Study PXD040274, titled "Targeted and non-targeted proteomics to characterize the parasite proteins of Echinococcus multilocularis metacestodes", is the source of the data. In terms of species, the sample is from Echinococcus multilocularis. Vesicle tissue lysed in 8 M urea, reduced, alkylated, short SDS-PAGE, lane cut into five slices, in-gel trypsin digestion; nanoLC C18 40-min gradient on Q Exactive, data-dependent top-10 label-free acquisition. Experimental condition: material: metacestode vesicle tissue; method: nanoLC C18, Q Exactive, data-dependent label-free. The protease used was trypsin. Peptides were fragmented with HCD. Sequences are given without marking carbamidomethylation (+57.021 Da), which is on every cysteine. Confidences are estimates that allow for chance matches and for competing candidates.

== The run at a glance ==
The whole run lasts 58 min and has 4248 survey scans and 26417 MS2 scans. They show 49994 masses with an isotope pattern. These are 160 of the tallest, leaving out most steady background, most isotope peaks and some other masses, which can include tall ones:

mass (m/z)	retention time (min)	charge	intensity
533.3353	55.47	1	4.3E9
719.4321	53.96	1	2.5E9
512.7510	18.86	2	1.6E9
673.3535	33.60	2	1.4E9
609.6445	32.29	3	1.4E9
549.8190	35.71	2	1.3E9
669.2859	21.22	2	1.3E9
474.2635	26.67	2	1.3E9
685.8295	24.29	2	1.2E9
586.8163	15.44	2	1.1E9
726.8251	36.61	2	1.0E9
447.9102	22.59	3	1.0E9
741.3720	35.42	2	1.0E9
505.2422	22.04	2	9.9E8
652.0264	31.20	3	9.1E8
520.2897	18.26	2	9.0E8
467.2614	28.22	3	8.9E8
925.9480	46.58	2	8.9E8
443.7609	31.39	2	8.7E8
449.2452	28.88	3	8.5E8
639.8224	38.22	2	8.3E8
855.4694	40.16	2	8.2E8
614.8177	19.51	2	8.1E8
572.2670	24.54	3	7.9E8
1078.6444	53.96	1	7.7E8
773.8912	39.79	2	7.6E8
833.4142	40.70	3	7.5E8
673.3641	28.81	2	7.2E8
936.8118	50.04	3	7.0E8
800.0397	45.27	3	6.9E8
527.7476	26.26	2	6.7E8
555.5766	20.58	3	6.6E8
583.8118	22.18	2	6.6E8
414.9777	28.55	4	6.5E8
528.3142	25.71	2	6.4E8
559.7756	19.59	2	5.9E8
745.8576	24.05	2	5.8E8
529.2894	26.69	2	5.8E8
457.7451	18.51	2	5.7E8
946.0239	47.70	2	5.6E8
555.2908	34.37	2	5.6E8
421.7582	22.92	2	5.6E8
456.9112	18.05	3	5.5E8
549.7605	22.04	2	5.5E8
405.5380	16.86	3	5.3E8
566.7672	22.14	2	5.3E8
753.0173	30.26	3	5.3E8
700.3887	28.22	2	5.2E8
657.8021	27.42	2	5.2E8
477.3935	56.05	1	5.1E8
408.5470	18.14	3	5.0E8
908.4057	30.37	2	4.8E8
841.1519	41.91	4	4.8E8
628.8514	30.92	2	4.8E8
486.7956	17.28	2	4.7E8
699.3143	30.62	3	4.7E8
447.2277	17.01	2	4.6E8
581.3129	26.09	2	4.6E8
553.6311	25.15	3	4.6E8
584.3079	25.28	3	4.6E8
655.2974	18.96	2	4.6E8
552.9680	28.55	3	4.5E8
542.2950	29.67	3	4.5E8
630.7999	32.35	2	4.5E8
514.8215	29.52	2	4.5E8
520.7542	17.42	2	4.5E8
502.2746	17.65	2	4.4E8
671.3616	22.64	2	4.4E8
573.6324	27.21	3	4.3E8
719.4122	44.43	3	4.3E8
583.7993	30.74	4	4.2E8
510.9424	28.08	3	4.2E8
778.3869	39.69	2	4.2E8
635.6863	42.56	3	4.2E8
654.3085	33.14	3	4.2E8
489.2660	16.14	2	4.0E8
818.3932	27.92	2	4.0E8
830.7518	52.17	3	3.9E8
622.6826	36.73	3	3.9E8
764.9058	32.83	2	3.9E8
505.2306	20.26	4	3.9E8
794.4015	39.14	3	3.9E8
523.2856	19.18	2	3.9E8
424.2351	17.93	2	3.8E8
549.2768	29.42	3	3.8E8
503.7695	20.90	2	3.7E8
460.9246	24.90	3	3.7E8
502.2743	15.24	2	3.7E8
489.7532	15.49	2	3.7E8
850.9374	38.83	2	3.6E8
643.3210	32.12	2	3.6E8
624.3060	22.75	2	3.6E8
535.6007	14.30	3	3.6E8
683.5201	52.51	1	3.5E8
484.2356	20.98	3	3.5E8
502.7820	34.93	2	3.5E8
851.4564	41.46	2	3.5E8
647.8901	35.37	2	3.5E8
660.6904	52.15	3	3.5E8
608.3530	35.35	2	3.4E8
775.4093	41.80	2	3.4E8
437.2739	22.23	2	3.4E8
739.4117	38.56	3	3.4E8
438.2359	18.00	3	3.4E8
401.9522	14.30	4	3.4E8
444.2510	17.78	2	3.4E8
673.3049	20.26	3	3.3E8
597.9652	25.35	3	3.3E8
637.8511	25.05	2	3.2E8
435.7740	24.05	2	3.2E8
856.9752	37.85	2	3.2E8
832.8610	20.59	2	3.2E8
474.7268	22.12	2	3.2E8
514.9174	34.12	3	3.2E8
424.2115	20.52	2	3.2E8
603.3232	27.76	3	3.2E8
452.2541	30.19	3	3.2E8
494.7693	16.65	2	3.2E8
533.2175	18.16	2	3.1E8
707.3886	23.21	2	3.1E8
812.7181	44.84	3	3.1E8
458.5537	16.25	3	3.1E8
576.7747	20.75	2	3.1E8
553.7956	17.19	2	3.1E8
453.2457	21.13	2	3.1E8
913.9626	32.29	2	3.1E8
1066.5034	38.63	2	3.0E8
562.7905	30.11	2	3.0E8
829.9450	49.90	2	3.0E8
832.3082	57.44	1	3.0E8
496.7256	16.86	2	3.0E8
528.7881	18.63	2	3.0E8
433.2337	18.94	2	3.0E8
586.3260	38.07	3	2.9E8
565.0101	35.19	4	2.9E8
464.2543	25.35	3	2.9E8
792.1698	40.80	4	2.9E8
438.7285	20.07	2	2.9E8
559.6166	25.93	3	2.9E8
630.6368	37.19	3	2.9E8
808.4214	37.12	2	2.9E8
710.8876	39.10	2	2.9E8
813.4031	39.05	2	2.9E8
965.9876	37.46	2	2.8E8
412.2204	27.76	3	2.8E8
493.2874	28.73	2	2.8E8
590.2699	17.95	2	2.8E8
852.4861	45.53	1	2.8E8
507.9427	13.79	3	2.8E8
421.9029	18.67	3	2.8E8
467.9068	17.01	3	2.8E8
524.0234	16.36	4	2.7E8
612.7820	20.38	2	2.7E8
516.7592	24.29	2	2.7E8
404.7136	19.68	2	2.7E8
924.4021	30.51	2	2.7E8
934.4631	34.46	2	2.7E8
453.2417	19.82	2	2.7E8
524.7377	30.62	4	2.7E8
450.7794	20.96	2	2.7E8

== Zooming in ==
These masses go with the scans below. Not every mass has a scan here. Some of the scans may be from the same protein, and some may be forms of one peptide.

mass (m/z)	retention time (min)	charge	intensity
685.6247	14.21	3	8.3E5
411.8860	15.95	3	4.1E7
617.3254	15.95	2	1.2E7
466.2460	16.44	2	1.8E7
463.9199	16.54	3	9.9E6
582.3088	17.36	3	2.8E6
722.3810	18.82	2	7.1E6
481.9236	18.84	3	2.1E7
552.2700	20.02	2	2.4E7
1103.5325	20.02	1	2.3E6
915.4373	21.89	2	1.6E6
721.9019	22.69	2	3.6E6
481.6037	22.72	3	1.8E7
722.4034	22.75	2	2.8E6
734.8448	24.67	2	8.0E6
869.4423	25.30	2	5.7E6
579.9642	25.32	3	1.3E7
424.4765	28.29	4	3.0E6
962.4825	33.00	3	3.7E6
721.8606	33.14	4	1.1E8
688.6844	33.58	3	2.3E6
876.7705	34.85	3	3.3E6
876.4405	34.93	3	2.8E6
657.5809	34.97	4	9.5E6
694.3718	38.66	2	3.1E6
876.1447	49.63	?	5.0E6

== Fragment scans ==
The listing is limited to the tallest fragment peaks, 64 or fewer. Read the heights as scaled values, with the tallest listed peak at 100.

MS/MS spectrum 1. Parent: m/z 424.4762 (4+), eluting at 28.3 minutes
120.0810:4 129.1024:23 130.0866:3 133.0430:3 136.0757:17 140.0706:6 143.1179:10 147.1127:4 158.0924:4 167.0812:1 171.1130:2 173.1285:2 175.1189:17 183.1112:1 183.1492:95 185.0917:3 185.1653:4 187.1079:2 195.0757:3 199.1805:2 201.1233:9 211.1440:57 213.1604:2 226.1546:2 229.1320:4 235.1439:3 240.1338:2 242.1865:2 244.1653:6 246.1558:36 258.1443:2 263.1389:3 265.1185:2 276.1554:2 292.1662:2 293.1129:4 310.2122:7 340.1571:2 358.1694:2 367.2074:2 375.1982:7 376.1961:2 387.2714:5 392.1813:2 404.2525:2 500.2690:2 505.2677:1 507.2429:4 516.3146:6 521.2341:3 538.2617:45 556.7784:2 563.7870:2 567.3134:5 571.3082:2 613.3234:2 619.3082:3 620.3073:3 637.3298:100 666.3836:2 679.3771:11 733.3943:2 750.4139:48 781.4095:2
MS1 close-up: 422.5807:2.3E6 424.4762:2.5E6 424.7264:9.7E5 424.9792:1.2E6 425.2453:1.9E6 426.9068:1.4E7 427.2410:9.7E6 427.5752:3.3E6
Call: ETDLKVDLDVYKEK
Certainty: secure
Protein: Nonmuscle myosin II heavy chain (EmuJ_000250300, A0A087W258)
Assignments: 147.1127 y1; 276.1554 y2; 404.2525 y3; 567.3134 y4; 666.3836 y5; 781.4095 y6; 505.2677 y8^2; 129.1024 y1-H2O; 130.0866 y1-NH3; 258.1443 y2-H2O; 136.0757 Imm-Y

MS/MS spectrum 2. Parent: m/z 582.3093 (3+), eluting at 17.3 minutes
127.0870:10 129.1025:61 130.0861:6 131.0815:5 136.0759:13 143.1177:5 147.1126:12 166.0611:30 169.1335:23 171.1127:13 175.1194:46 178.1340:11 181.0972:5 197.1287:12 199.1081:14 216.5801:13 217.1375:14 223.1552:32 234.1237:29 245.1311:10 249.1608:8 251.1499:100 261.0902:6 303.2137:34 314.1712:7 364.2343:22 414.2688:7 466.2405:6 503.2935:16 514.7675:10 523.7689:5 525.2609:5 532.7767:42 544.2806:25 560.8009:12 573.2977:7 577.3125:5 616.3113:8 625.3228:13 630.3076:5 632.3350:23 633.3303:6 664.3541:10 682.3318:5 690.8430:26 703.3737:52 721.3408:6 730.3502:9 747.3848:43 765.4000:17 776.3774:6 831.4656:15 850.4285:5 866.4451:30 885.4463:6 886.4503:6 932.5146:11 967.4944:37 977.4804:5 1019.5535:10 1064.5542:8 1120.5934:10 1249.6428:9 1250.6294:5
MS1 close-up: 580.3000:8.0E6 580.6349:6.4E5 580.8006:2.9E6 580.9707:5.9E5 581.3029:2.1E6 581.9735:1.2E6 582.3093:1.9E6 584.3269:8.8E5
Call: LHLMETSTKAEAEKR at M+1
Certainty: secure
Protein: Nonmuscle myosin II heavy chain (EmuJ_000250300, A0A087W258)
Assignments: 175.1194 y1; 303.2137 y2; 503.2935 y4; 632.3350 y5; 703.3737 y6; 831.4656 y7; 932.5146 y8; 1019.5535 y9; 1120.5934 y10; 560.8009 y10^2; 1249.6428 y11; 625.3228 y11^2; 690.8430 y12^2; 747.3848 y13^2; 544.2806 y14^3; 251.1499 b2; 364.2343 b3; 616.3113 y11-H2O^2; 682.3318 y12-NH3^2; 223.1552 a2; 217.1375 int. LM-CO; 245.1311 int. LM; 261.0902 int. ME

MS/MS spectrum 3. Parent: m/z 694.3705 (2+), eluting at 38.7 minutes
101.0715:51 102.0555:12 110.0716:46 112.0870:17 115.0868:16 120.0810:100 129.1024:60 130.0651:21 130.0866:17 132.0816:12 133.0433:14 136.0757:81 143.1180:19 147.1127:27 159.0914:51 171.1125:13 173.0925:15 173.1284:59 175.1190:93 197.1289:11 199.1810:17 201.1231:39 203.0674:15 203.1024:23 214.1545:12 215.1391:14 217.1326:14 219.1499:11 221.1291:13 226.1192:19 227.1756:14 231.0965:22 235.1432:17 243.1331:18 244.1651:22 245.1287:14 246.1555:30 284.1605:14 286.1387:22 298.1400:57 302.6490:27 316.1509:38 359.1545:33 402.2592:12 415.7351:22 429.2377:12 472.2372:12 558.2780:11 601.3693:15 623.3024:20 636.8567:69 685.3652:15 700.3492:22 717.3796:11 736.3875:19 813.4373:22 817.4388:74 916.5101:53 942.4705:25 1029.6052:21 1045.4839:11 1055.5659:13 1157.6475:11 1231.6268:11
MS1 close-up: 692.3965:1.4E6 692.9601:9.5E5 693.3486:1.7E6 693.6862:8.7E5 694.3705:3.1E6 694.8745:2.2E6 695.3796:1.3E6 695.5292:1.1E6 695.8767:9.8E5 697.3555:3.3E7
Call: TEQLVSELLEAR
Certainty: probable
Protein: phospholipase A2 (EmuJ_000492900, A0A068Y3F5)
Assignments: 175.1190 y1; 246.1555 y2; 601.3693 y5; 817.4388 y7; 916.5101 y8; 1029.6052 y9; 1157.6475 y10; 231.0965 b2; 359.1545 b3; 472.2372 b4; 203.1024 a2; 685.3652 precursor-H2O^2; 101.0715 Imm-Q; 102.0555 Imm-E; 112.0870 Imm-R-NH3
Another precursor seems to contribute: DSLLELWEARR, 2+, precursor 694.37. Ions: 203.0674 b2; 316.1509 b3; 402.2592 y3; 558.2780 b5; 717.3796 y5

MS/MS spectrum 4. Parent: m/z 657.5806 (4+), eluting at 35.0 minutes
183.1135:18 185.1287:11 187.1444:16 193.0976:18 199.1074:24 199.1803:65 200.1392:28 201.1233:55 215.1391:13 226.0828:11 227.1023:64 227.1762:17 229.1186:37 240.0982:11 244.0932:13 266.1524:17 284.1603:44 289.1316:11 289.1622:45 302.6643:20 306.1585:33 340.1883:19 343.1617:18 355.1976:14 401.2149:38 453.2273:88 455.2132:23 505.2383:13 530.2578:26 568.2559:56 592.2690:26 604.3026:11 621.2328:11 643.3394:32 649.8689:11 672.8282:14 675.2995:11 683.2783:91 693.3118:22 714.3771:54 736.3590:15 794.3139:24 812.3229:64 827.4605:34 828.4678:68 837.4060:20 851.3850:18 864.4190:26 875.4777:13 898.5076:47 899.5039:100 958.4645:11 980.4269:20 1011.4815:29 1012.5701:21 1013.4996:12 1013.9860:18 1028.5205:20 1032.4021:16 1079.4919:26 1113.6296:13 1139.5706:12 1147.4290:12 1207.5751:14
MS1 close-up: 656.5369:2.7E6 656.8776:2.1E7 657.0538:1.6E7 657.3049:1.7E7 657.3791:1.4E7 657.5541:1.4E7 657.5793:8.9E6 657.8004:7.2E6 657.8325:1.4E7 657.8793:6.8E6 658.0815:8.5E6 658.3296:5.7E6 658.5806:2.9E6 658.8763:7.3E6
Call: VENLQQELSELHKVESATSTDNR
Certainty: secure
Protein: Nonmuscle myosin II heavy chain (EmuJ_000250300, A0A087W258)
Assignments: 289.1622 y2; 505.2383 y4; 592.2690 y5; 693.3118 y6; 851.3850 y8; 980.4269 y9; 1079.4919 y10; 1207.5751 y11; 604.3026 y11^2; 672.8282 y12^2; 837.4060 y15^2; 958.4645 y17^2; 229.1186 b2; 343.1617 b3; 675.2995 y6-H2O; 1013.4996 y18-H2O^2; 1013.9860 y18-NH3^2; 201.1233 a2
Another precursor seems to contribute: LLQDHEQFKPEIDGYEDDFMR, 4+, precursor 657.05. Ions: 227.1762 b2; 306.1585 y2; 453.2273 y3; 568.2559 y4; 683.2783 y5; 736.3590 b6; 812.3229 y6; 864.4190 b7; 1032.4021 y8; 1147.4290 y9

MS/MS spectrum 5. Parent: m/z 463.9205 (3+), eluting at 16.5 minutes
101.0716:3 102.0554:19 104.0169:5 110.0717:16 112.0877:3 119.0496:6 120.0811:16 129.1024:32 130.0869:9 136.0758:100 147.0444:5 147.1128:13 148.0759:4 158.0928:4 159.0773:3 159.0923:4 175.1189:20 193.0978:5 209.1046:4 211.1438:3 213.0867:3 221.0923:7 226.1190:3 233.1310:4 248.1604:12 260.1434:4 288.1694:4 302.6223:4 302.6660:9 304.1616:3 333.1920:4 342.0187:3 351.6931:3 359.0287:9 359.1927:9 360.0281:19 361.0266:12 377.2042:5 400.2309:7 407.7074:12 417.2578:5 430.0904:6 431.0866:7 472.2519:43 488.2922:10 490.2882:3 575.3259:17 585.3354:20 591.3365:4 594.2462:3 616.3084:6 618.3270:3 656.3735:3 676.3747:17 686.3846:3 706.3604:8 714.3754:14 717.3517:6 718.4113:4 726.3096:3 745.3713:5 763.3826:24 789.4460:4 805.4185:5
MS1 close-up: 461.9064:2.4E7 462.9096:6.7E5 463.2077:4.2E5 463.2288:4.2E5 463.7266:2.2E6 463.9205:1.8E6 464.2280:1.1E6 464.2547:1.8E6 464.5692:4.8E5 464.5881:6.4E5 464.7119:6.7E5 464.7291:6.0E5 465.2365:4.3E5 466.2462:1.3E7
Call: RLSDLETSANKR
Certainty: secure
Protein: Nonmuscle myosin II heavy chain (EmuJ_000250300, A0A087W258)
Assignments: 175.1189 y1; 417.2578 y3; 488.2922 y4; 575.3259 y5; 288.1694 y5^2; 676.3747 y6; 805.4185 y7; 472.2519 b4; 585.3354 b5; 714.3754 b6; 158.0928 y1-NH3; 400.2309 y3-NH3; 686.3846 a6; 102.0554 Imm-E; 112.0877 Imm-R-NH3
Another precursor seems to contribute: YGDTIETK, 2+, precursor 463.73. Ions: 147.1128 y1; 221.0923 b2; 248.1604 y2; 377.2042 y3; 490.2882 y4; 591.3365 y5; 706.3604 y6; 763.3826 y7

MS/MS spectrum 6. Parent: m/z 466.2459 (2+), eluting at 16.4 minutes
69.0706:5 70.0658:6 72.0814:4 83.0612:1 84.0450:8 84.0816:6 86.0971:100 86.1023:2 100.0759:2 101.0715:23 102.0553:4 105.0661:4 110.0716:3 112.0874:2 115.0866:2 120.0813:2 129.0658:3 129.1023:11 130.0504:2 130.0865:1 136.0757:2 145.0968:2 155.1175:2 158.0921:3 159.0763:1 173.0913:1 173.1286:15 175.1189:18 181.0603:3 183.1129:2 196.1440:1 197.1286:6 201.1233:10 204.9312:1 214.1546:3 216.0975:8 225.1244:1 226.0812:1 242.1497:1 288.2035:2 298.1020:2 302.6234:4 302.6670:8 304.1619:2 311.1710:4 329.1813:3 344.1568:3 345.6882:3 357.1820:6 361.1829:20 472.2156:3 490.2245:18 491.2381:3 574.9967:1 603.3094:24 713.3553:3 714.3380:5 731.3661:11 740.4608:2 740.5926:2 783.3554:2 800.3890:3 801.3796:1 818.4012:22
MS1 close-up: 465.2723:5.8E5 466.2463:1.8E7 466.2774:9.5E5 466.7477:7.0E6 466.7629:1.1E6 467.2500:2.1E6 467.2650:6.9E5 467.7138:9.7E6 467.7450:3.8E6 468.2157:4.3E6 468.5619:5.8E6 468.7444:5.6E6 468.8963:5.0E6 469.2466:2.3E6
Call: ISQLEGER
Certainty: secure
Protein: Nonmuscle myosin II heavy chain (EmuJ_000250300, A0A087W258)
Assignments: 175.1189 y1; 304.1619 y2; 361.1829 y3; 490.2245 y4; 603.3094 y5; 731.3661 y6; 818.4012 y7; 201.1233 b2; 329.1813 b3; 158.0921 y1-NH3; 344.1568 y3-NH3; 472.2156 y4-H2O; 713.3553 y6-H2O; 714.3380 y6-NH3; 357.1820 y6-H2O^2; 800.3890 y7-H2O; 801.3796 y7-NH3; 183.1129 b2-H2O; 311.1710 b3-H2O; 173.1286 a2; 214.1546 int. QL-CO; 216.0975 int. SQ; 242.1497 int. QL; 84.0450 Imm-E-H2O; 86.0971 Imm-L/I; 101.0715 Imm-Q; 102.0553 Imm-E; 112.0874 Imm-R-NH3

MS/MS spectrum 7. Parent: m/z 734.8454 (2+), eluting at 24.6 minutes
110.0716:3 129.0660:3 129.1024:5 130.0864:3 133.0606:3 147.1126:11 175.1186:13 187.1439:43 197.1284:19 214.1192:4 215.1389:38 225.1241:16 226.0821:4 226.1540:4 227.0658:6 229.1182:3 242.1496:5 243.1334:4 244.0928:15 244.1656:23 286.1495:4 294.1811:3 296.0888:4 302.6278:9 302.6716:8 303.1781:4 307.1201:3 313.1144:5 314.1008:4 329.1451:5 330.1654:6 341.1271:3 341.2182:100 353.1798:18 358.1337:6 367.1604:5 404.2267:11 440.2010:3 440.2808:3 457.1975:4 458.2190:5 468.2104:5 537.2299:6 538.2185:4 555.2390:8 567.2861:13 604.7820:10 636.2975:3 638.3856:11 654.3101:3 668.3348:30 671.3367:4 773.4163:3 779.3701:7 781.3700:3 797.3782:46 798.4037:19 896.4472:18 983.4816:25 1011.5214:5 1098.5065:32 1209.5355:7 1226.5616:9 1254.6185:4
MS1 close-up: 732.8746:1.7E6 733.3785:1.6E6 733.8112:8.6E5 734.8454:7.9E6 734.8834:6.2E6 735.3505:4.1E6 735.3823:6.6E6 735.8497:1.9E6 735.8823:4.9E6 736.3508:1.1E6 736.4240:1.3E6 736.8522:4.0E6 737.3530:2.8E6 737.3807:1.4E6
Call: ELQDSVETYTQR
Certainty: probable
Protein: Nonmuscle myosin II heavy chain (EmuJ_000250300, A0A087W258)
Assignments: 175.1186 y1; 303.1781 y2; 404.2267 y3; 567.2861 y4; 668.3348 y5; 797.3782 y6; 896.4472 y7; 983.4816 y8; 1098.5065 y9; 1226.5616 y10; 243.1334 b2; 286.1495 y2-NH3; 779.3701 y6-H2O; 1209.5355 y10-NH3; 604.7820 y10-H2O^2; 225.1241 b2-H2O; 353.1798 b3-H2O; 468.2104 b4-H2O; 555.2390 b5-H2O; 654.3101 b6-H2O; 215.1389 a2; 229.1182 int. VE; 242.1496 int. LQ; 244.0928 int. QD
Another precursor seems to contribute: TLDQNVCPTVPPK, 2+, precursor 734.88. Ions: 147.1126 y1; 244.1656 y2; 330.1654 b3; 341.2182 y3; 638.3856 y6; 671.3367 b6; 1254.6185 y11

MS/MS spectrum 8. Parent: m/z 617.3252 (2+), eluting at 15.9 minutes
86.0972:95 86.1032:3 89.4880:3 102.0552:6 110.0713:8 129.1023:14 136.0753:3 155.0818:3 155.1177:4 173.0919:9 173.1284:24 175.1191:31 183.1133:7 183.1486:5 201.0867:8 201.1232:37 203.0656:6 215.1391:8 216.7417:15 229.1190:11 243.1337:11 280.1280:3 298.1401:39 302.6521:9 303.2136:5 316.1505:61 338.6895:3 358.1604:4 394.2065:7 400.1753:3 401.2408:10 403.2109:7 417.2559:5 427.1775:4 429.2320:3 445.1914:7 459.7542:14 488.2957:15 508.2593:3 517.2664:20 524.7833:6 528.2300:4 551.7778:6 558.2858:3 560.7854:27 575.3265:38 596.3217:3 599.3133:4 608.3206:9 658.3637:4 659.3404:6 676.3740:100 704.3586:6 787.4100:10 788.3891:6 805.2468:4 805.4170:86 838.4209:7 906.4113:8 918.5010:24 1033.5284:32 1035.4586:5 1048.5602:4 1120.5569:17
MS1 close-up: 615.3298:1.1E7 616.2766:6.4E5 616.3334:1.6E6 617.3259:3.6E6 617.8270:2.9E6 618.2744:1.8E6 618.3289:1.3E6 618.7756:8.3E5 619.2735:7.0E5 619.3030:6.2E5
Compared with scan 5, the neutral mass is about 156.10 Da lighter. Shared peaks include that scan's y1, y3, y4, y5, y6 and y7. Moved by the same mass: scan 5's b4 to 316.1505 (b3 here), b5 to 429.2320 (b4 here).
Call: LSDLETSANKR
Certainty: secure
Protein: Nonmuscle myosin II heavy chain (EmuJ_000250300, A0A087W258)
Assignments: 175.1191 y1; 303.2136 y2; 417.2559 y3; 488.2957 y4; 575.3265 y5; 676.3740 y6; 338.6895 y6^2; 805.4170 y7; 403.2109 y7^2; 918.5010 y8; 459.7542 y8^2; 1033.5284 y9; 517.2664 y9^2; 1120.5569 y10; 560.7854 y10^2; 201.1232 b2; 316.1505 b3; 429.2320 b4; 658.3637 y6-H2O; 659.3404 y6-NH3; 787.4100 y7-H2O; 788.3891 y7-NH3; 394.2065 y7-H2O^2; 508.2593 y9-H2O^2; 551.7778 y10-H2O^2; 183.1133 b2-H2O; 298.1401 b3-H2O; 173.1284 a2; 401.2408 a4; 608.3206 precursor-H2O^2; 203.0656 int. SD; 215.1391 int. LE-CO; 229.1190 int. DL; 243.1337 int. LE; 358.1604 int. DLE; 445.1914 int. SDLE; 86.0972 Imm-L/I; 102.0552 Imm-E

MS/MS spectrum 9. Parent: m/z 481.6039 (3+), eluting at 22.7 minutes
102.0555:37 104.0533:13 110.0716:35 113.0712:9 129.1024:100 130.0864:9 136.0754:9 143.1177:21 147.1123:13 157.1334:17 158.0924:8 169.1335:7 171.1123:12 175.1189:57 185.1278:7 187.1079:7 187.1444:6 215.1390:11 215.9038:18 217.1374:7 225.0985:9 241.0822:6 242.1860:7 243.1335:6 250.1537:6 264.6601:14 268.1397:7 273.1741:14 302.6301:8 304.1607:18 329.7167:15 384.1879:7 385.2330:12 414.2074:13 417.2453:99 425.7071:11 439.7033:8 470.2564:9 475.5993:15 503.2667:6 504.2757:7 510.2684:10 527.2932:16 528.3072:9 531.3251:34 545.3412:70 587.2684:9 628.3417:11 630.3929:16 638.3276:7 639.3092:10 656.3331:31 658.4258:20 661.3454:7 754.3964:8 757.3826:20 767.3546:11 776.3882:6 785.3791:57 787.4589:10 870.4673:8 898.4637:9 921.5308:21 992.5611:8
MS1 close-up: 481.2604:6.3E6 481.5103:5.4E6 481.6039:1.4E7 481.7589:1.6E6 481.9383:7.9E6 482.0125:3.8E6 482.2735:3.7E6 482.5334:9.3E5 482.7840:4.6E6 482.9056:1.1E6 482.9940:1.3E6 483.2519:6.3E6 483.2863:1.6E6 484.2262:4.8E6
Call: QRELEELKLER
Certainty: secure
Protein: Nonmuscle myosin II heavy chain (EmuJ_000250300, A0A087W258)
Assignments: 175.1189 y1; 304.1607 y2; 417.2453 y3; 545.3412 y4; 273.1741 y4^2; 658.4258 y5; 329.7167 y5^2; 414.2074 b3; 527.2932 b4; 656.3331 b5; 785.3791 b6; 898.4637 b7; 158.0924 y1-NH3; 264.6601 y4-NH3^2; 385.2330 y6-H2O^2; 268.1397 b2-NH3; 510.2684 b4-NH3; 638.3276 b5-H2O; 639.3092 b5-NH3; 384.1879 b6-H2O^2; 628.3417 a5; 757.3826 a6; 870.4673 a7; 475.5993 precursor-H2O^3; 215.1390 int. EL-CO; 242.1860 int. LK; 243.1335 int. EL; 102.0555 Imm-E
Another precursor seems to contribute: IGIMPGHSHAPGHVGIVSR, 4+, precursor 481.26. Ions: 171.1123 b2; 531.3251 y5; 630.3929 y6; 921.5308 y9; 992.5611 y10

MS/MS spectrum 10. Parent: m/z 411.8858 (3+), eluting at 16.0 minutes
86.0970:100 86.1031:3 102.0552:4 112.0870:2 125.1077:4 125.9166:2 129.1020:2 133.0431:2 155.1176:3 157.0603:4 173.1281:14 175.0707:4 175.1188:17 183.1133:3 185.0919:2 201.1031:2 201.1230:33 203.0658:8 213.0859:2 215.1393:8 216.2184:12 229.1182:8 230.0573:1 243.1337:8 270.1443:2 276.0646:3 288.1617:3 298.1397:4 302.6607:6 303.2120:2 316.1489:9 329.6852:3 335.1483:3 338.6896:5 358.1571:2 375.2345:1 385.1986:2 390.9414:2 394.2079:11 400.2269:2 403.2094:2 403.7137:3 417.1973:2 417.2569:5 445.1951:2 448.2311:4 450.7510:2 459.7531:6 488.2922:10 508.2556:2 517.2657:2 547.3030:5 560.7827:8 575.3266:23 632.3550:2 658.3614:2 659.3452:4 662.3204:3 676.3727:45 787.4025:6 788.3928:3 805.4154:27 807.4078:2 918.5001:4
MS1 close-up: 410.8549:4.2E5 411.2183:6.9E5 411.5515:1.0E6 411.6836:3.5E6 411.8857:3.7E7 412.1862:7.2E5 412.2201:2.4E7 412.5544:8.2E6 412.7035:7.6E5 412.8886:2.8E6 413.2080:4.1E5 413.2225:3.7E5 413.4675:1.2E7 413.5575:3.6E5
The same neutral mass as scan 8, at another charge and at about the same time. Shared peaks include scan 8's y6, y6^2, y7, y7^2, y8, y8^2, y9^2 and y10^2.
Call: LSDLETSANKR
Certainty: secure
Protein: Nonmuscle myosin II heavy chain (EmuJ_000250300, A0A087W258)
Assignments: 175.1188 y1; 303.2120 y2; 417.2569 y3; 488.2922 y4; 575.3266 y5; 676.3727 y6; 338.6896 y6^2; 805.4154 y7; 403.2094 y7^2; 918.5001 y8; 459.7531 y8^2; 517.2657 y9^2; 560.7827 y10^2; 201.1230 b2; 316.1489 b3; 400.2269 y3-NH3; 658.3614 y6-H2O; 659.3452 y6-NH3; 329.6852 y6-H2O^2; 787.4025 y7-H2O; 788.3928 y7-NH3; 394.2079 y7-H2O^2; 450.7510 y8-H2O^2; 508.2556 y9-H2O^2; 183.1133 b2-H2O; 298.1397 b3-H2O; 173.1281 a2; 175.0707 int. SD-CO; 203.0658 int. SD; 215.1393 int. LE-CO; 229.1182 int. DL; 243.1337 int. LE; 445.1951 int. SDLE; 86.0970 Imm-L/I; 102.0552 Imm-E; 112.0870 Imm-R-NH3

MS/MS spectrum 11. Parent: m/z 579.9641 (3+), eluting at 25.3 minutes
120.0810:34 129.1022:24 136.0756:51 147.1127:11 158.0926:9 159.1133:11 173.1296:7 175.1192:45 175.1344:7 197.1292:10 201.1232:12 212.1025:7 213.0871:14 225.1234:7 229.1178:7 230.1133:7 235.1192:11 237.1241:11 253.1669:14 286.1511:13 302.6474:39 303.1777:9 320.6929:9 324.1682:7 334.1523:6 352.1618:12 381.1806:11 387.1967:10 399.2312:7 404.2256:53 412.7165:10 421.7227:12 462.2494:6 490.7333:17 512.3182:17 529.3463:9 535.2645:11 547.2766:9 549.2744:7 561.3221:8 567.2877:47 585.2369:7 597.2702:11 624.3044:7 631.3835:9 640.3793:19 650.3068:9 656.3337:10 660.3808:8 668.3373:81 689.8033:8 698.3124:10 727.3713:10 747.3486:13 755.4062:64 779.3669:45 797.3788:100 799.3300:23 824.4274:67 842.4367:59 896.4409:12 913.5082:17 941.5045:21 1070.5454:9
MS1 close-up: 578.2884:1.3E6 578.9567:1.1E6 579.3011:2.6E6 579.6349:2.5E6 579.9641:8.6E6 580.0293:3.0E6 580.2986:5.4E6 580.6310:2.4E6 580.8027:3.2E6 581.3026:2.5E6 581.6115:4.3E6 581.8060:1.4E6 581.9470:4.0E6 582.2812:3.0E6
Against scan 7, the neutral mass is about 269.19 Da heavier. Recurring here: scan 7's y1, y2, y3, y4, y5, y6 and y7. Moved by the same mass: that scan's b2 to 512.3182 (b4 here).
Call: IRELQDSVETYTQR
Certainty: secure
Protein: Nonmuscle myosin II heavy chain (EmuJ_000250300, A0A087W258)
Assignments: 175.1192 y1; 303.1777 y2; 404.2256 y3; 567.2877 y4; 668.3373 y5; 797.3788 y6; 896.4409 y7; 399.2312 b3; 512.3182 b4; 640.3793 b5; 320.6929 b5^2; 755.4062 b6; 842.4367 b7; 421.7227 b7^2; 941.5045 b8; 1070.5454 b9; 158.0926 y1-NH3; 286.1511 y2-NH3; 387.1967 y3-NH3; 549.2744 y4-H2O; 779.3669 y6-H2O; 253.1669 b2-NH3; 824.4274 b7-H2O; 412.7165 b7-H2O^2; 462.2494 b8-H2O^2; 913.5082 a8; 201.1232 int. VE-CO; 212.1025 int. TQ-H2O; 229.1178 int. VE; 230.1133 int. TQ; 136.0756 Imm-Y

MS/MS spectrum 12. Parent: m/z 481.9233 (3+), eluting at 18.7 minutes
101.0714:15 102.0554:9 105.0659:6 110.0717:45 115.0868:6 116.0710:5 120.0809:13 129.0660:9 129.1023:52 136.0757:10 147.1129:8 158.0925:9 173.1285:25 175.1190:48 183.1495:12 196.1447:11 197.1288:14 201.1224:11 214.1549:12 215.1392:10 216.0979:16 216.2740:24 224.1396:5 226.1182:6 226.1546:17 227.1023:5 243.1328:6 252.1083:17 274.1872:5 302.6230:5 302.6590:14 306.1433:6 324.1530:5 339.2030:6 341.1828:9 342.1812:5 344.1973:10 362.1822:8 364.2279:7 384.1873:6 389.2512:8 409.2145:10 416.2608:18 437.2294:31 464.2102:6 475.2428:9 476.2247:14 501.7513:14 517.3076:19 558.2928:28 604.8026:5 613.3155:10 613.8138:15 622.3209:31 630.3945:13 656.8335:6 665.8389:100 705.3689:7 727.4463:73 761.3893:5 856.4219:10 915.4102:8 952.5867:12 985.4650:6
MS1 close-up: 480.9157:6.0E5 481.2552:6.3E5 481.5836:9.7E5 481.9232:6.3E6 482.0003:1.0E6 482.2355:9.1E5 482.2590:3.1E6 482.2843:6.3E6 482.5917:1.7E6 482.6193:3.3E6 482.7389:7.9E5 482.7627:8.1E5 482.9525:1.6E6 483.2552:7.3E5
Call: ISQLEGERDAAVR
Certainty: secure
Protein: Nonmuscle myosin II heavy chain (EmuJ_000250300, A0A087W258)
Assignments: 175.1190 y1; 274.1872 y2; 416.2608 y4; 344.1973 y6^2; 437.2294 y8^2; 501.7513 y9^2; 558.2928 y10^2; 622.3209 y11^2; 665.8389 y12^2; 201.1224 b2; 158.0925 y1-NH3; 856.4219 y8-NH3; 985.4650 y9-NH3; 613.3155 y11-H2O^2; 613.8138 y11-NH3^2; 656.8335 y12-H2O^2; 173.1285 a2; 101.0714 Imm-Q; 102.0554 Imm-E
Another precursor seems to contribute: QIHNPKPLQITR, 3+, precursor 482.28. Ions: 389.2512 y3; 517.3076 y4; 630.3945 y5; 727.4463 y6; 952.5867 y8

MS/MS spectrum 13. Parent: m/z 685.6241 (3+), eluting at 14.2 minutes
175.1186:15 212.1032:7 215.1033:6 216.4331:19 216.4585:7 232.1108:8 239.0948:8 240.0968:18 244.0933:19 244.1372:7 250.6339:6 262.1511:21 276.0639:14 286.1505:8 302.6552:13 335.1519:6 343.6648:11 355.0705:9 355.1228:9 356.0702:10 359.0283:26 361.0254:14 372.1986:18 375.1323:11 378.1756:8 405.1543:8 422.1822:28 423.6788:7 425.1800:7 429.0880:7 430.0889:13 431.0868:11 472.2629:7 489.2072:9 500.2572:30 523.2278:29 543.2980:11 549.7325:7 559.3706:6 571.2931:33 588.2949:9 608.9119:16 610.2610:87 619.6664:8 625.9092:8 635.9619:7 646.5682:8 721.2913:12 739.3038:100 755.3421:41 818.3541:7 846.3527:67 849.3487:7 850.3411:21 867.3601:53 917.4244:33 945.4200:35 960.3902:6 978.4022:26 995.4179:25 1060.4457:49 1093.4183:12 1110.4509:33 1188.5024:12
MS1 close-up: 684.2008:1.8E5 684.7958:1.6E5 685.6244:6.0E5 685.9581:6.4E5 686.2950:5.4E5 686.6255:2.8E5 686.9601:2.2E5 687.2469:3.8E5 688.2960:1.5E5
Call: RSQQADCVDQQESTCSR
Certainty: secure
Protein: phospholipase A2 (EmuJ_000492900, A0A068Y3F5)
Assignments: 175.1186 y1; 262.1511 y2; 422.1822 y3; 523.2278 y4; 610.2610 y5; 739.3038 y6; 867.3601 y7; 995.4179 y8; 1110.4509 y9; 244.1372 b2; 372.1986 b3; 500.2572 b4; 250.6339 b4^2; 571.2931 b5; 286.1505 b5^2; 343.6648 b6^2; 846.3527 b7; 423.6788 b7^2; 945.4200 b8; 1060.4457 b9; 1188.5024 b10; 405.1543 y3-NH3; 721.2913 y6-H2O; 849.3487 y7-H2O; 850.3411 y7-NH3; 425.1800 y7-H2O^2; 978.4022 y8-NH3; 489.2072 y8-H2O^2; 1093.4183 y9-NH3; 335.1519 b6-NH3^2; 472.2629 a4; 543.2980 a5; 818.3541 a7; 917.4244 a8; 215.1033 int. VD; 244.0933 int. DQ; 276.0639 int. DC; 375.1323 int. DCV

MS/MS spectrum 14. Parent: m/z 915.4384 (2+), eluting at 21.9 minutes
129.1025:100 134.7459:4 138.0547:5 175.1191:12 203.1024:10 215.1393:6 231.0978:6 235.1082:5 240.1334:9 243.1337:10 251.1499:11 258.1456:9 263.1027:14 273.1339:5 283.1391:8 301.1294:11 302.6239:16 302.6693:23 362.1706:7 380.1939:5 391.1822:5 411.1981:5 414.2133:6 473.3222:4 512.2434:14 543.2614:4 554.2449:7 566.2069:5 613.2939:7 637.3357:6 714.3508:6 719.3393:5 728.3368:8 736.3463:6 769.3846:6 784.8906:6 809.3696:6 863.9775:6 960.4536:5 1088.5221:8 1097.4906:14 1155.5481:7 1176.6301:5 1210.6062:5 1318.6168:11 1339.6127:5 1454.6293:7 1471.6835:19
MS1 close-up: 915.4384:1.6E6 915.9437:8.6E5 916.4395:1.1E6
Call: TEKPGQQSEGIYHLEN
Certainty: probable
Protein: Nonmuscle myosin II heavy chain (EmuJ_000250300, A0A087W258)
Assignments: 512.2434 y4; 1471.6835 y13; 736.3463 y13^2; 231.0978 b2; 769.3846 b7; 1318.6168 b12; 784.8906 b14^2; 719.3393 b13-H2O^2; 203.1024 a2; 283.1391 int. PGQ; 380.1939 int. HLE; 411.1981 int. PGQQ; 414.2133 int. IYH

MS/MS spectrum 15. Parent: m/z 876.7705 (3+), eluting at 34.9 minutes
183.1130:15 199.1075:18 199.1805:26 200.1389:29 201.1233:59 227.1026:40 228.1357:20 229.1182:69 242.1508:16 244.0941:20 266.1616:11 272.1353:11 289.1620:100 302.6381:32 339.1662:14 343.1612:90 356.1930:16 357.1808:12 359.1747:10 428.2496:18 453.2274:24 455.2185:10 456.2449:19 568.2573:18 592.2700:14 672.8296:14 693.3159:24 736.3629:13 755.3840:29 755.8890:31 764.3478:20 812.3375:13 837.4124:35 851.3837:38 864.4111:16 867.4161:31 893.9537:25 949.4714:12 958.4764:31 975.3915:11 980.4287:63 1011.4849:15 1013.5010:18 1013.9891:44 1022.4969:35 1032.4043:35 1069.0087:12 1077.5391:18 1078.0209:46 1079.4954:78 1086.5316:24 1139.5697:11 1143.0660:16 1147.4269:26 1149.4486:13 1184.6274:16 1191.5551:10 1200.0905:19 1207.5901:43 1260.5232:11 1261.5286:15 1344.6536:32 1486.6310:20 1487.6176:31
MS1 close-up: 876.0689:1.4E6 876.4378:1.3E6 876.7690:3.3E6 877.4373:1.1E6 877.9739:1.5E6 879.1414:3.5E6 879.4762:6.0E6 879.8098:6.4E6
Call: VENLQQELSELHKVESATSTDNR at M+1
Certainty: secure
Protein: Nonmuscle myosin II heavy chain (EmuJ_000250300, A0A087W258)
Assignments: 289.1620 y2; 592.2700 y5; 693.3159 y6; 764.3478 y7; 851.3837 y8; 980.4287 y9; 1079.4954 y10; 1207.5901 y11; 1344.6536 y12; 672.8296 y12^2; 837.4124 y15^2; 893.9537 y16^2; 958.4764 y17^2; 1022.4969 y18^2; 1086.5316 y19^2; 1143.0660 y20^2; 1200.0905 y21^2; 229.1182 b2; 343.1612 b3; 456.2449 b4; 272.1353 y2-NH3; 949.4714 y17-H2O^2; 1013.5010 y18-H2O^2; 1013.9891 y18-NH3^2; 1078.0209 y19-NH3^2; 201.1233 a2; 428.2496 a4; 200.1389 int. NL-CO; 228.1357 int. NL; 242.1508 int. LQ; 244.0941 int. EN; 266.1616 int. HK; 356.1930 int. NLQ

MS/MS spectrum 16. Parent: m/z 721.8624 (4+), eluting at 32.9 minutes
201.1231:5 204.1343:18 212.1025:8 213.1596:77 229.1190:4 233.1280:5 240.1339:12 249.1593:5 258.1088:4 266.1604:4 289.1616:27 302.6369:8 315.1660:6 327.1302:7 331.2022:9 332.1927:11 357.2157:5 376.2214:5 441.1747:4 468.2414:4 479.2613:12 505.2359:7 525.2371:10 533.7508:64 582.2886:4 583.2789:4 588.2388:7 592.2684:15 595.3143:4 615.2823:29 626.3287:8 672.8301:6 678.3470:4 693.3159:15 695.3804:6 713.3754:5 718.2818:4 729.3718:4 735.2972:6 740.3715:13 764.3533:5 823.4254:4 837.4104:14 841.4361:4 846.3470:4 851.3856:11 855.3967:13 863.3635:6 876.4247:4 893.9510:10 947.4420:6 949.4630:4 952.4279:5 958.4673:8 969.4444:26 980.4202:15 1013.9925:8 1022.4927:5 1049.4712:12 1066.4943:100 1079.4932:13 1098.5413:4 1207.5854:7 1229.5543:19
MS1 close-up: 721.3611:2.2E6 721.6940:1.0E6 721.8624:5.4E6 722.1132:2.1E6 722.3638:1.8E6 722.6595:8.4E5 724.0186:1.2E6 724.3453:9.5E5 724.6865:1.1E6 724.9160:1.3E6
Against scan 4, the neutral mass is about 257.13 Da heavier. The peaks in common include that scan's y6, y8, y9, y10, y11, y12^2, y15^2 and y17^2.
Call: EKVENLQQELSELHKVESATSTDNR
Certainty: secure
Protein: Nonmuscle myosin II heavy chain (EmuJ_000250300, A0A087W258)
Assignments: 289.1616 y2; 505.2359 y4; 592.2684 y5; 693.3159 y6; 764.3533 y7; 851.3856 y8; 980.4202 y9; 1079.4932 y10; 1207.5854 y11; 672.8301 y12^2; 729.3718 y13^2; 837.4104 y15^2; 893.9510 y16^2; 958.4673 y17^2; 1022.4927 y18^2; 876.4247 y23^3; 357.2157 b3; 713.3754 b6; 841.4361 b7; 1098.5413 b9; 949.4630 y17-H2O^2; 1013.9925 y18-NH3^2; 240.1339 b2-H2O; 468.2414 b4-H2O; 582.2886 b5-H2O; 583.2789 b5-NH3; 695.3804 b6-H2O; 823.4254 b7-H2O
Another precursor seems to contribute: VLYPNDNFFQGK, 2+, precursor 721.36. Ions: 204.1343 y2; 213.1596 b2; 332.1927 y3; 376.2214 b3; 479.2613 y4; 626.3287 y5; 740.3715 y6; 855.3967 y7; 969.4444 y8; 1066.4943 y9; 1229.5543 y10

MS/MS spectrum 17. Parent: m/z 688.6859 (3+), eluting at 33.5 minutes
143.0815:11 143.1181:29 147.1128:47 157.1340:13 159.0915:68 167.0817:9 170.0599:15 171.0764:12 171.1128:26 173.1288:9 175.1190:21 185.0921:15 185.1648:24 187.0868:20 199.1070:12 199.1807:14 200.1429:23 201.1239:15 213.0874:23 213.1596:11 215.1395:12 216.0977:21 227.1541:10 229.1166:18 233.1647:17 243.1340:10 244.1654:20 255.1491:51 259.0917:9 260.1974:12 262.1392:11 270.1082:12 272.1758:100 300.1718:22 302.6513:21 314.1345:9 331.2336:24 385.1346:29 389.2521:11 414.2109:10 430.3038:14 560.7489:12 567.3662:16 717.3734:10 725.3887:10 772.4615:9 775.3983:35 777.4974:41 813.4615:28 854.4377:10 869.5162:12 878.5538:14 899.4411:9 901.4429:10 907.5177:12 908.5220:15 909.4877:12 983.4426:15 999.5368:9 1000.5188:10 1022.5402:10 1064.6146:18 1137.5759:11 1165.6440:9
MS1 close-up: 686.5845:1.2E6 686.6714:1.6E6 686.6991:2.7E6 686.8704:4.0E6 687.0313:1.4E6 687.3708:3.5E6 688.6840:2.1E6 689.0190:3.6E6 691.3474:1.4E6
Call: WINTPDGDTGETPLHVALK
Certainty: secure
Protein: phospholipase A2 (EmuJ_000492900, A0A068Y3F5)
Assignments: 147.1128 y1; 260.1974 y2; 331.2336 y3; 430.3038 y4; 567.3662 y5; 777.4974 y7; 389.2521 y7^2; 878.5538 y8; 1064.6146 y10; 1165.6440 y11; 775.3983 y15^2; 300.1718 b2; 414.2109 b3; 272.1758 a2; 270.1082 int. PDG; 314.1345 int. TPD; 385.1346 int. PDGD; 159.0915 Imm-W

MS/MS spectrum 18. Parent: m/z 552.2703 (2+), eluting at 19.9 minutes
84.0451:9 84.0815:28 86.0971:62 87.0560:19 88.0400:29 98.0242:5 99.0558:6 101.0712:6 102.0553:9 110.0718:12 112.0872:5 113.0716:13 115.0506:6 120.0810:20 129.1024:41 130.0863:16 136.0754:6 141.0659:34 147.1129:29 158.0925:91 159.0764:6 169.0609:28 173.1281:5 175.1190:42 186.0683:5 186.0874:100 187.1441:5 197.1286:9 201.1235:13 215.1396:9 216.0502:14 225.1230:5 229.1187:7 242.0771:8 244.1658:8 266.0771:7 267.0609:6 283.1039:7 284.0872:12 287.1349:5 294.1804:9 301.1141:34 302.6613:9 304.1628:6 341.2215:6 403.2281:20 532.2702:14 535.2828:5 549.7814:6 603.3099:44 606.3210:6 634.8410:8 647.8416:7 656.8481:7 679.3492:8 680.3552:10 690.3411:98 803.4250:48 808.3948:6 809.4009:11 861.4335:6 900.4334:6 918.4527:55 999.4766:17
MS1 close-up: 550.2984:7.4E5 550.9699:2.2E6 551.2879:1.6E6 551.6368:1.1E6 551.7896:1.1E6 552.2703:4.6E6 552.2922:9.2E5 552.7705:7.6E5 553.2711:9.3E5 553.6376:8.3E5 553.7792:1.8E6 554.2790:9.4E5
Call: NADLSAEVER
Certainty: secure
Protein: Nonmuscle myosin II heavy chain (EmuJ_000250300, A0A087W258)
Assignments: 175.1190 y1; 304.1628 y2; 403.2281 y3; 532.2702 y4; 603.3099 y5; 690.3411 y6; 803.4250 y7; 918.4527 y8; 186.0874 b2; 301.1141 b3; 287.1349 y2-NH3; 900.4334 y8-H2O; 169.0609 b2-NH3; 283.1039 b3-H2O; 284.0872 b3-NH3; 87.0560 a1; 158.0925 a2; 141.0659 int. SA-H2O; 159.0764 int. SA; 173.1281 int. LS-CO; 201.1235 int. LS; 229.1187 int. DL; 84.0451 Imm-E-H2O; 86.0971 Imm-L/I; 88.0400 Imm-D; 102.0553 Imm-E; 112.0872 Imm-R-NH3

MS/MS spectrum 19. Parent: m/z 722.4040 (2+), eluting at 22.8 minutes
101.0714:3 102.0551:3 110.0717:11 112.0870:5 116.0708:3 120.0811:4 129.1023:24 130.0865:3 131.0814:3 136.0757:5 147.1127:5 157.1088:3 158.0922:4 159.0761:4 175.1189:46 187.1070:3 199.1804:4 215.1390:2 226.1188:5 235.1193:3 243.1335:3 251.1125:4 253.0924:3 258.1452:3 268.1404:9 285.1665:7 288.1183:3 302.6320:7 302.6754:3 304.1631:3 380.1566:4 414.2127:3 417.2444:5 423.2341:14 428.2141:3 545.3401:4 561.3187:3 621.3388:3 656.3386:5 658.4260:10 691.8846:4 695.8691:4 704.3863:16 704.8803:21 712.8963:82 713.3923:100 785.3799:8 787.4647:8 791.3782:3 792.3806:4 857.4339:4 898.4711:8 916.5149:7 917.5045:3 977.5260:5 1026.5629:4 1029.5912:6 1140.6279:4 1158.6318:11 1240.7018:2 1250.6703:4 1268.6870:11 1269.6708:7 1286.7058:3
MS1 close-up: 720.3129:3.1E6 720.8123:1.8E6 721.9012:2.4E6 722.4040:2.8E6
Call: QRELEELKLER at M+1
Certainty: secure
Protein: Nonmuscle myosin II heavy chain (EmuJ_000250300, A0A087W258)
Assignments: 175.1189 y1; 304.1631 y2; 417.2444 y3; 545.3401 y4; 658.4260 y5; 787.4647 y6; 916.5149 y7; 1029.5912 y8; 1158.6318 y9; 285.1665 b2; 414.2127 b3; 656.3386 b5; 785.3799 b6; 898.4711 b7; 1026.5629 b8; 1268.6870 b10; 157.1088 y1-H2O; 158.0922 y1-NH3; 1140.6279 y9-H2O; 268.1404 b2-NH3; 561.3187 b9-H2O^2; 1250.6703 b10-H2O; 101.0714 a1; 712.8963 precursor-H2O^2; 713.3923 precursor-NH3^2; 215.1390 int. EL-CO; 243.1335 int. EL; 102.0551 Imm-E; 112.0870 Imm-R-NH3

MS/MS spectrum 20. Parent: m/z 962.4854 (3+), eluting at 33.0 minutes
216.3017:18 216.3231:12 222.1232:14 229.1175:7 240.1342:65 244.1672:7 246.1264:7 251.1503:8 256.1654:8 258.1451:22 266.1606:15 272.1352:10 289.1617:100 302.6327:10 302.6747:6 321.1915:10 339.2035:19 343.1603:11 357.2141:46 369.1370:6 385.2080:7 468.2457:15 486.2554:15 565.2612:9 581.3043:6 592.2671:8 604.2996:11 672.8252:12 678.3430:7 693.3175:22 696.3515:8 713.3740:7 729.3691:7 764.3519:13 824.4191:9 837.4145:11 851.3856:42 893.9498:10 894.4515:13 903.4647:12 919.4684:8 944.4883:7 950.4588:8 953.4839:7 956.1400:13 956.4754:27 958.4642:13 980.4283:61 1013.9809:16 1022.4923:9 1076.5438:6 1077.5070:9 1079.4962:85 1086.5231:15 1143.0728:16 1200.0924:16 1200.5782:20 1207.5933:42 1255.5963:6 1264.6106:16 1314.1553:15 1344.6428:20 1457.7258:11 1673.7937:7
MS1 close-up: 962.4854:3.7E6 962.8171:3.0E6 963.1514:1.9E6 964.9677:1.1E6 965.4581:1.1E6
Call: EKVENLQQELSELHKVESATSTDNR at M+1
Certainty: secure
Protein: Nonmuscle myosin II heavy chain (EmuJ_000250300, A0A087W258)
Assignments: 289.1617 y2; 592.2671 y5; 693.3175 y6; 764.3519 y7; 851.3856 y8; 980.4283 y9; 1079.4962 y10; 1207.5933 y11; 604.2996 y11^2; 1344.6428 y12; 672.8252 y12^2; 1457.7258 y13; 729.3691 y13^2; 1673.7937 y15; 837.4145 y15^2; 893.9498 y16^2; 958.4642 y17^2; 1022.4923 y18^2; 1086.5231 y19^2; 1143.0728 y20^2; 1200.0924 y21^2; 1264.6106 y22^2; 1314.1553 y23^2; 258.1451 b2; 357.2141 b3; 486.2554 b4; 713.3740 b6; 903.4647 b15^2; 272.1352 y2-NH3; 1013.9809 y18-NH3^2; 1077.5070 y19-H2O^2; 1255.5963 y22-H2O^2; 240.1342 b2-H2O; 339.2035 b3-H2O; 468.2457 b4-H2O; 696.3515 b6-NH3; 824.4191 b7-NH3; 944.4883 b16-NH3^2; 956.1400 precursor-H2O^3; 956.4754 precursor-NH3^3; 229.1175 int. VE; 251.1503 int. LH; 266.1606 int. HK; 343.1603 int. VEN; 894.4515 y16^2 M+1

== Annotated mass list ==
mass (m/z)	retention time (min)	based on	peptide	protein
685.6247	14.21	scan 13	RSQQADCVDQQESTCSR	phospholipase A2 (A0A068Y3F5)
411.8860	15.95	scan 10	LSDLETSANKR	Nonmuscle myosin II heavy chain (A0A087W258)
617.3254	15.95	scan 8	LSDLETSANKR	Nonmuscle myosin II heavy chain (A0A087W258)
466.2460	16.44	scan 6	ISQLEGER	Nonmuscle myosin II heavy chain (A0A087W258)
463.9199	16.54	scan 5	RLSDLETSANKR	Nonmuscle myosin II heavy chain (A0A087W258)
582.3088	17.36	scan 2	LHLMETSTKAEAEKR at M+1	Nonmuscle myosin II heavy chain (A0A087W258)
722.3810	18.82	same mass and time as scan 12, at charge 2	ISQLEGERDAAVR	Nonmuscle myosin II heavy chain (A0A087W258)
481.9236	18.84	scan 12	ISQLEGERDAAVR	Nonmuscle myosin II heavy chain (A0A087W258)
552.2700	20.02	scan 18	NADLSAEVER	Nonmuscle myosin II heavy chain (A0A087W258)
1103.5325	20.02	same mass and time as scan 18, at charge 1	NADLSAEVER	Nonmuscle myosin II heavy chain (A0A087W258)
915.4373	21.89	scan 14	TEKPGQQSEGIYHLEN	Nonmuscle myosin II heavy chain (A0A087W258)
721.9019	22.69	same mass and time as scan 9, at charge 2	QRELEELKLER	Nonmuscle myosin II heavy chain (A0A087W258)
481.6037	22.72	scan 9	QRELEELKLER	Nonmuscle myosin II heavy chain (A0A087W258)
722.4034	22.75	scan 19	QRELEELKLER at M+1	Nonmuscle myosin II heavy chain (A0A087W258)
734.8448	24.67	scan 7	ELQDSVETYTQR	Nonmuscle myosin II heavy chain (A0A087W258)
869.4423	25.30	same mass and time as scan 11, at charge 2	IRELQDSVETYTQR	Nonmuscle myosin II heavy chain (A0A087W258)
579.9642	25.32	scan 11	IRELQDSVETYTQR	Nonmuscle myosin II heavy chain (A0A087W258)
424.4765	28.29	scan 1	ETDLKVDLDVYKEK	Nonmuscle myosin II heavy chain (A0A087W258)
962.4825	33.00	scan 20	EKVENLQQELSELHKVESATSTDNR at M+1	Nonmuscle myosin II heavy chain (A0A087W258)
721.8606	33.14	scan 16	EKVENLQQELSELHKVESATSTDNR	Nonmuscle myosin II heavy chain (A0A087W258)
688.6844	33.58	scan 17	WINTPDGDTGETPLHVALK	phospholipase A2 (A0A068Y3F5)
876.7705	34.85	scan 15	VENLQQELSELHKVESATSTDNR at M+1	Nonmuscle myosin II heavy chain (A0A087W258)
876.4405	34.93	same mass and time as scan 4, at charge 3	VENLQQELSELHKVESATSTDNR	Nonmuscle myosin II heavy chain (A0A087W258)
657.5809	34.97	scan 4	VENLQQELSELHKVESATSTDNR	Nonmuscle myosin II heavy chain (A0A087W258)
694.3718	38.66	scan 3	TEQLVSELLEAR	phospholipase A2 (A0A068Y3F5)
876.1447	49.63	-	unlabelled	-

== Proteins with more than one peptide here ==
- Scans 1, 2, 4, 5, 6, 7, 8, 9, 10, 11, 12, 14, 15, 16, 18, 19 and 20: 13 peptides of Nonmuscle myosin II heavy chain (EmuJ_000250300, A0A087W258). These scans cover residues 811-823, 843-853, 865-879, 884-932, 938-951, 959-968 and 1094-1109 of its 1109 residues.
- Scans 3, 13 and 17: 3 peptides of phospholipase A2 (EmuJ_000492900, A0A068Y3F5). These scans cover residues 171-189, 487-503 and 958-969 of its 1262 residues.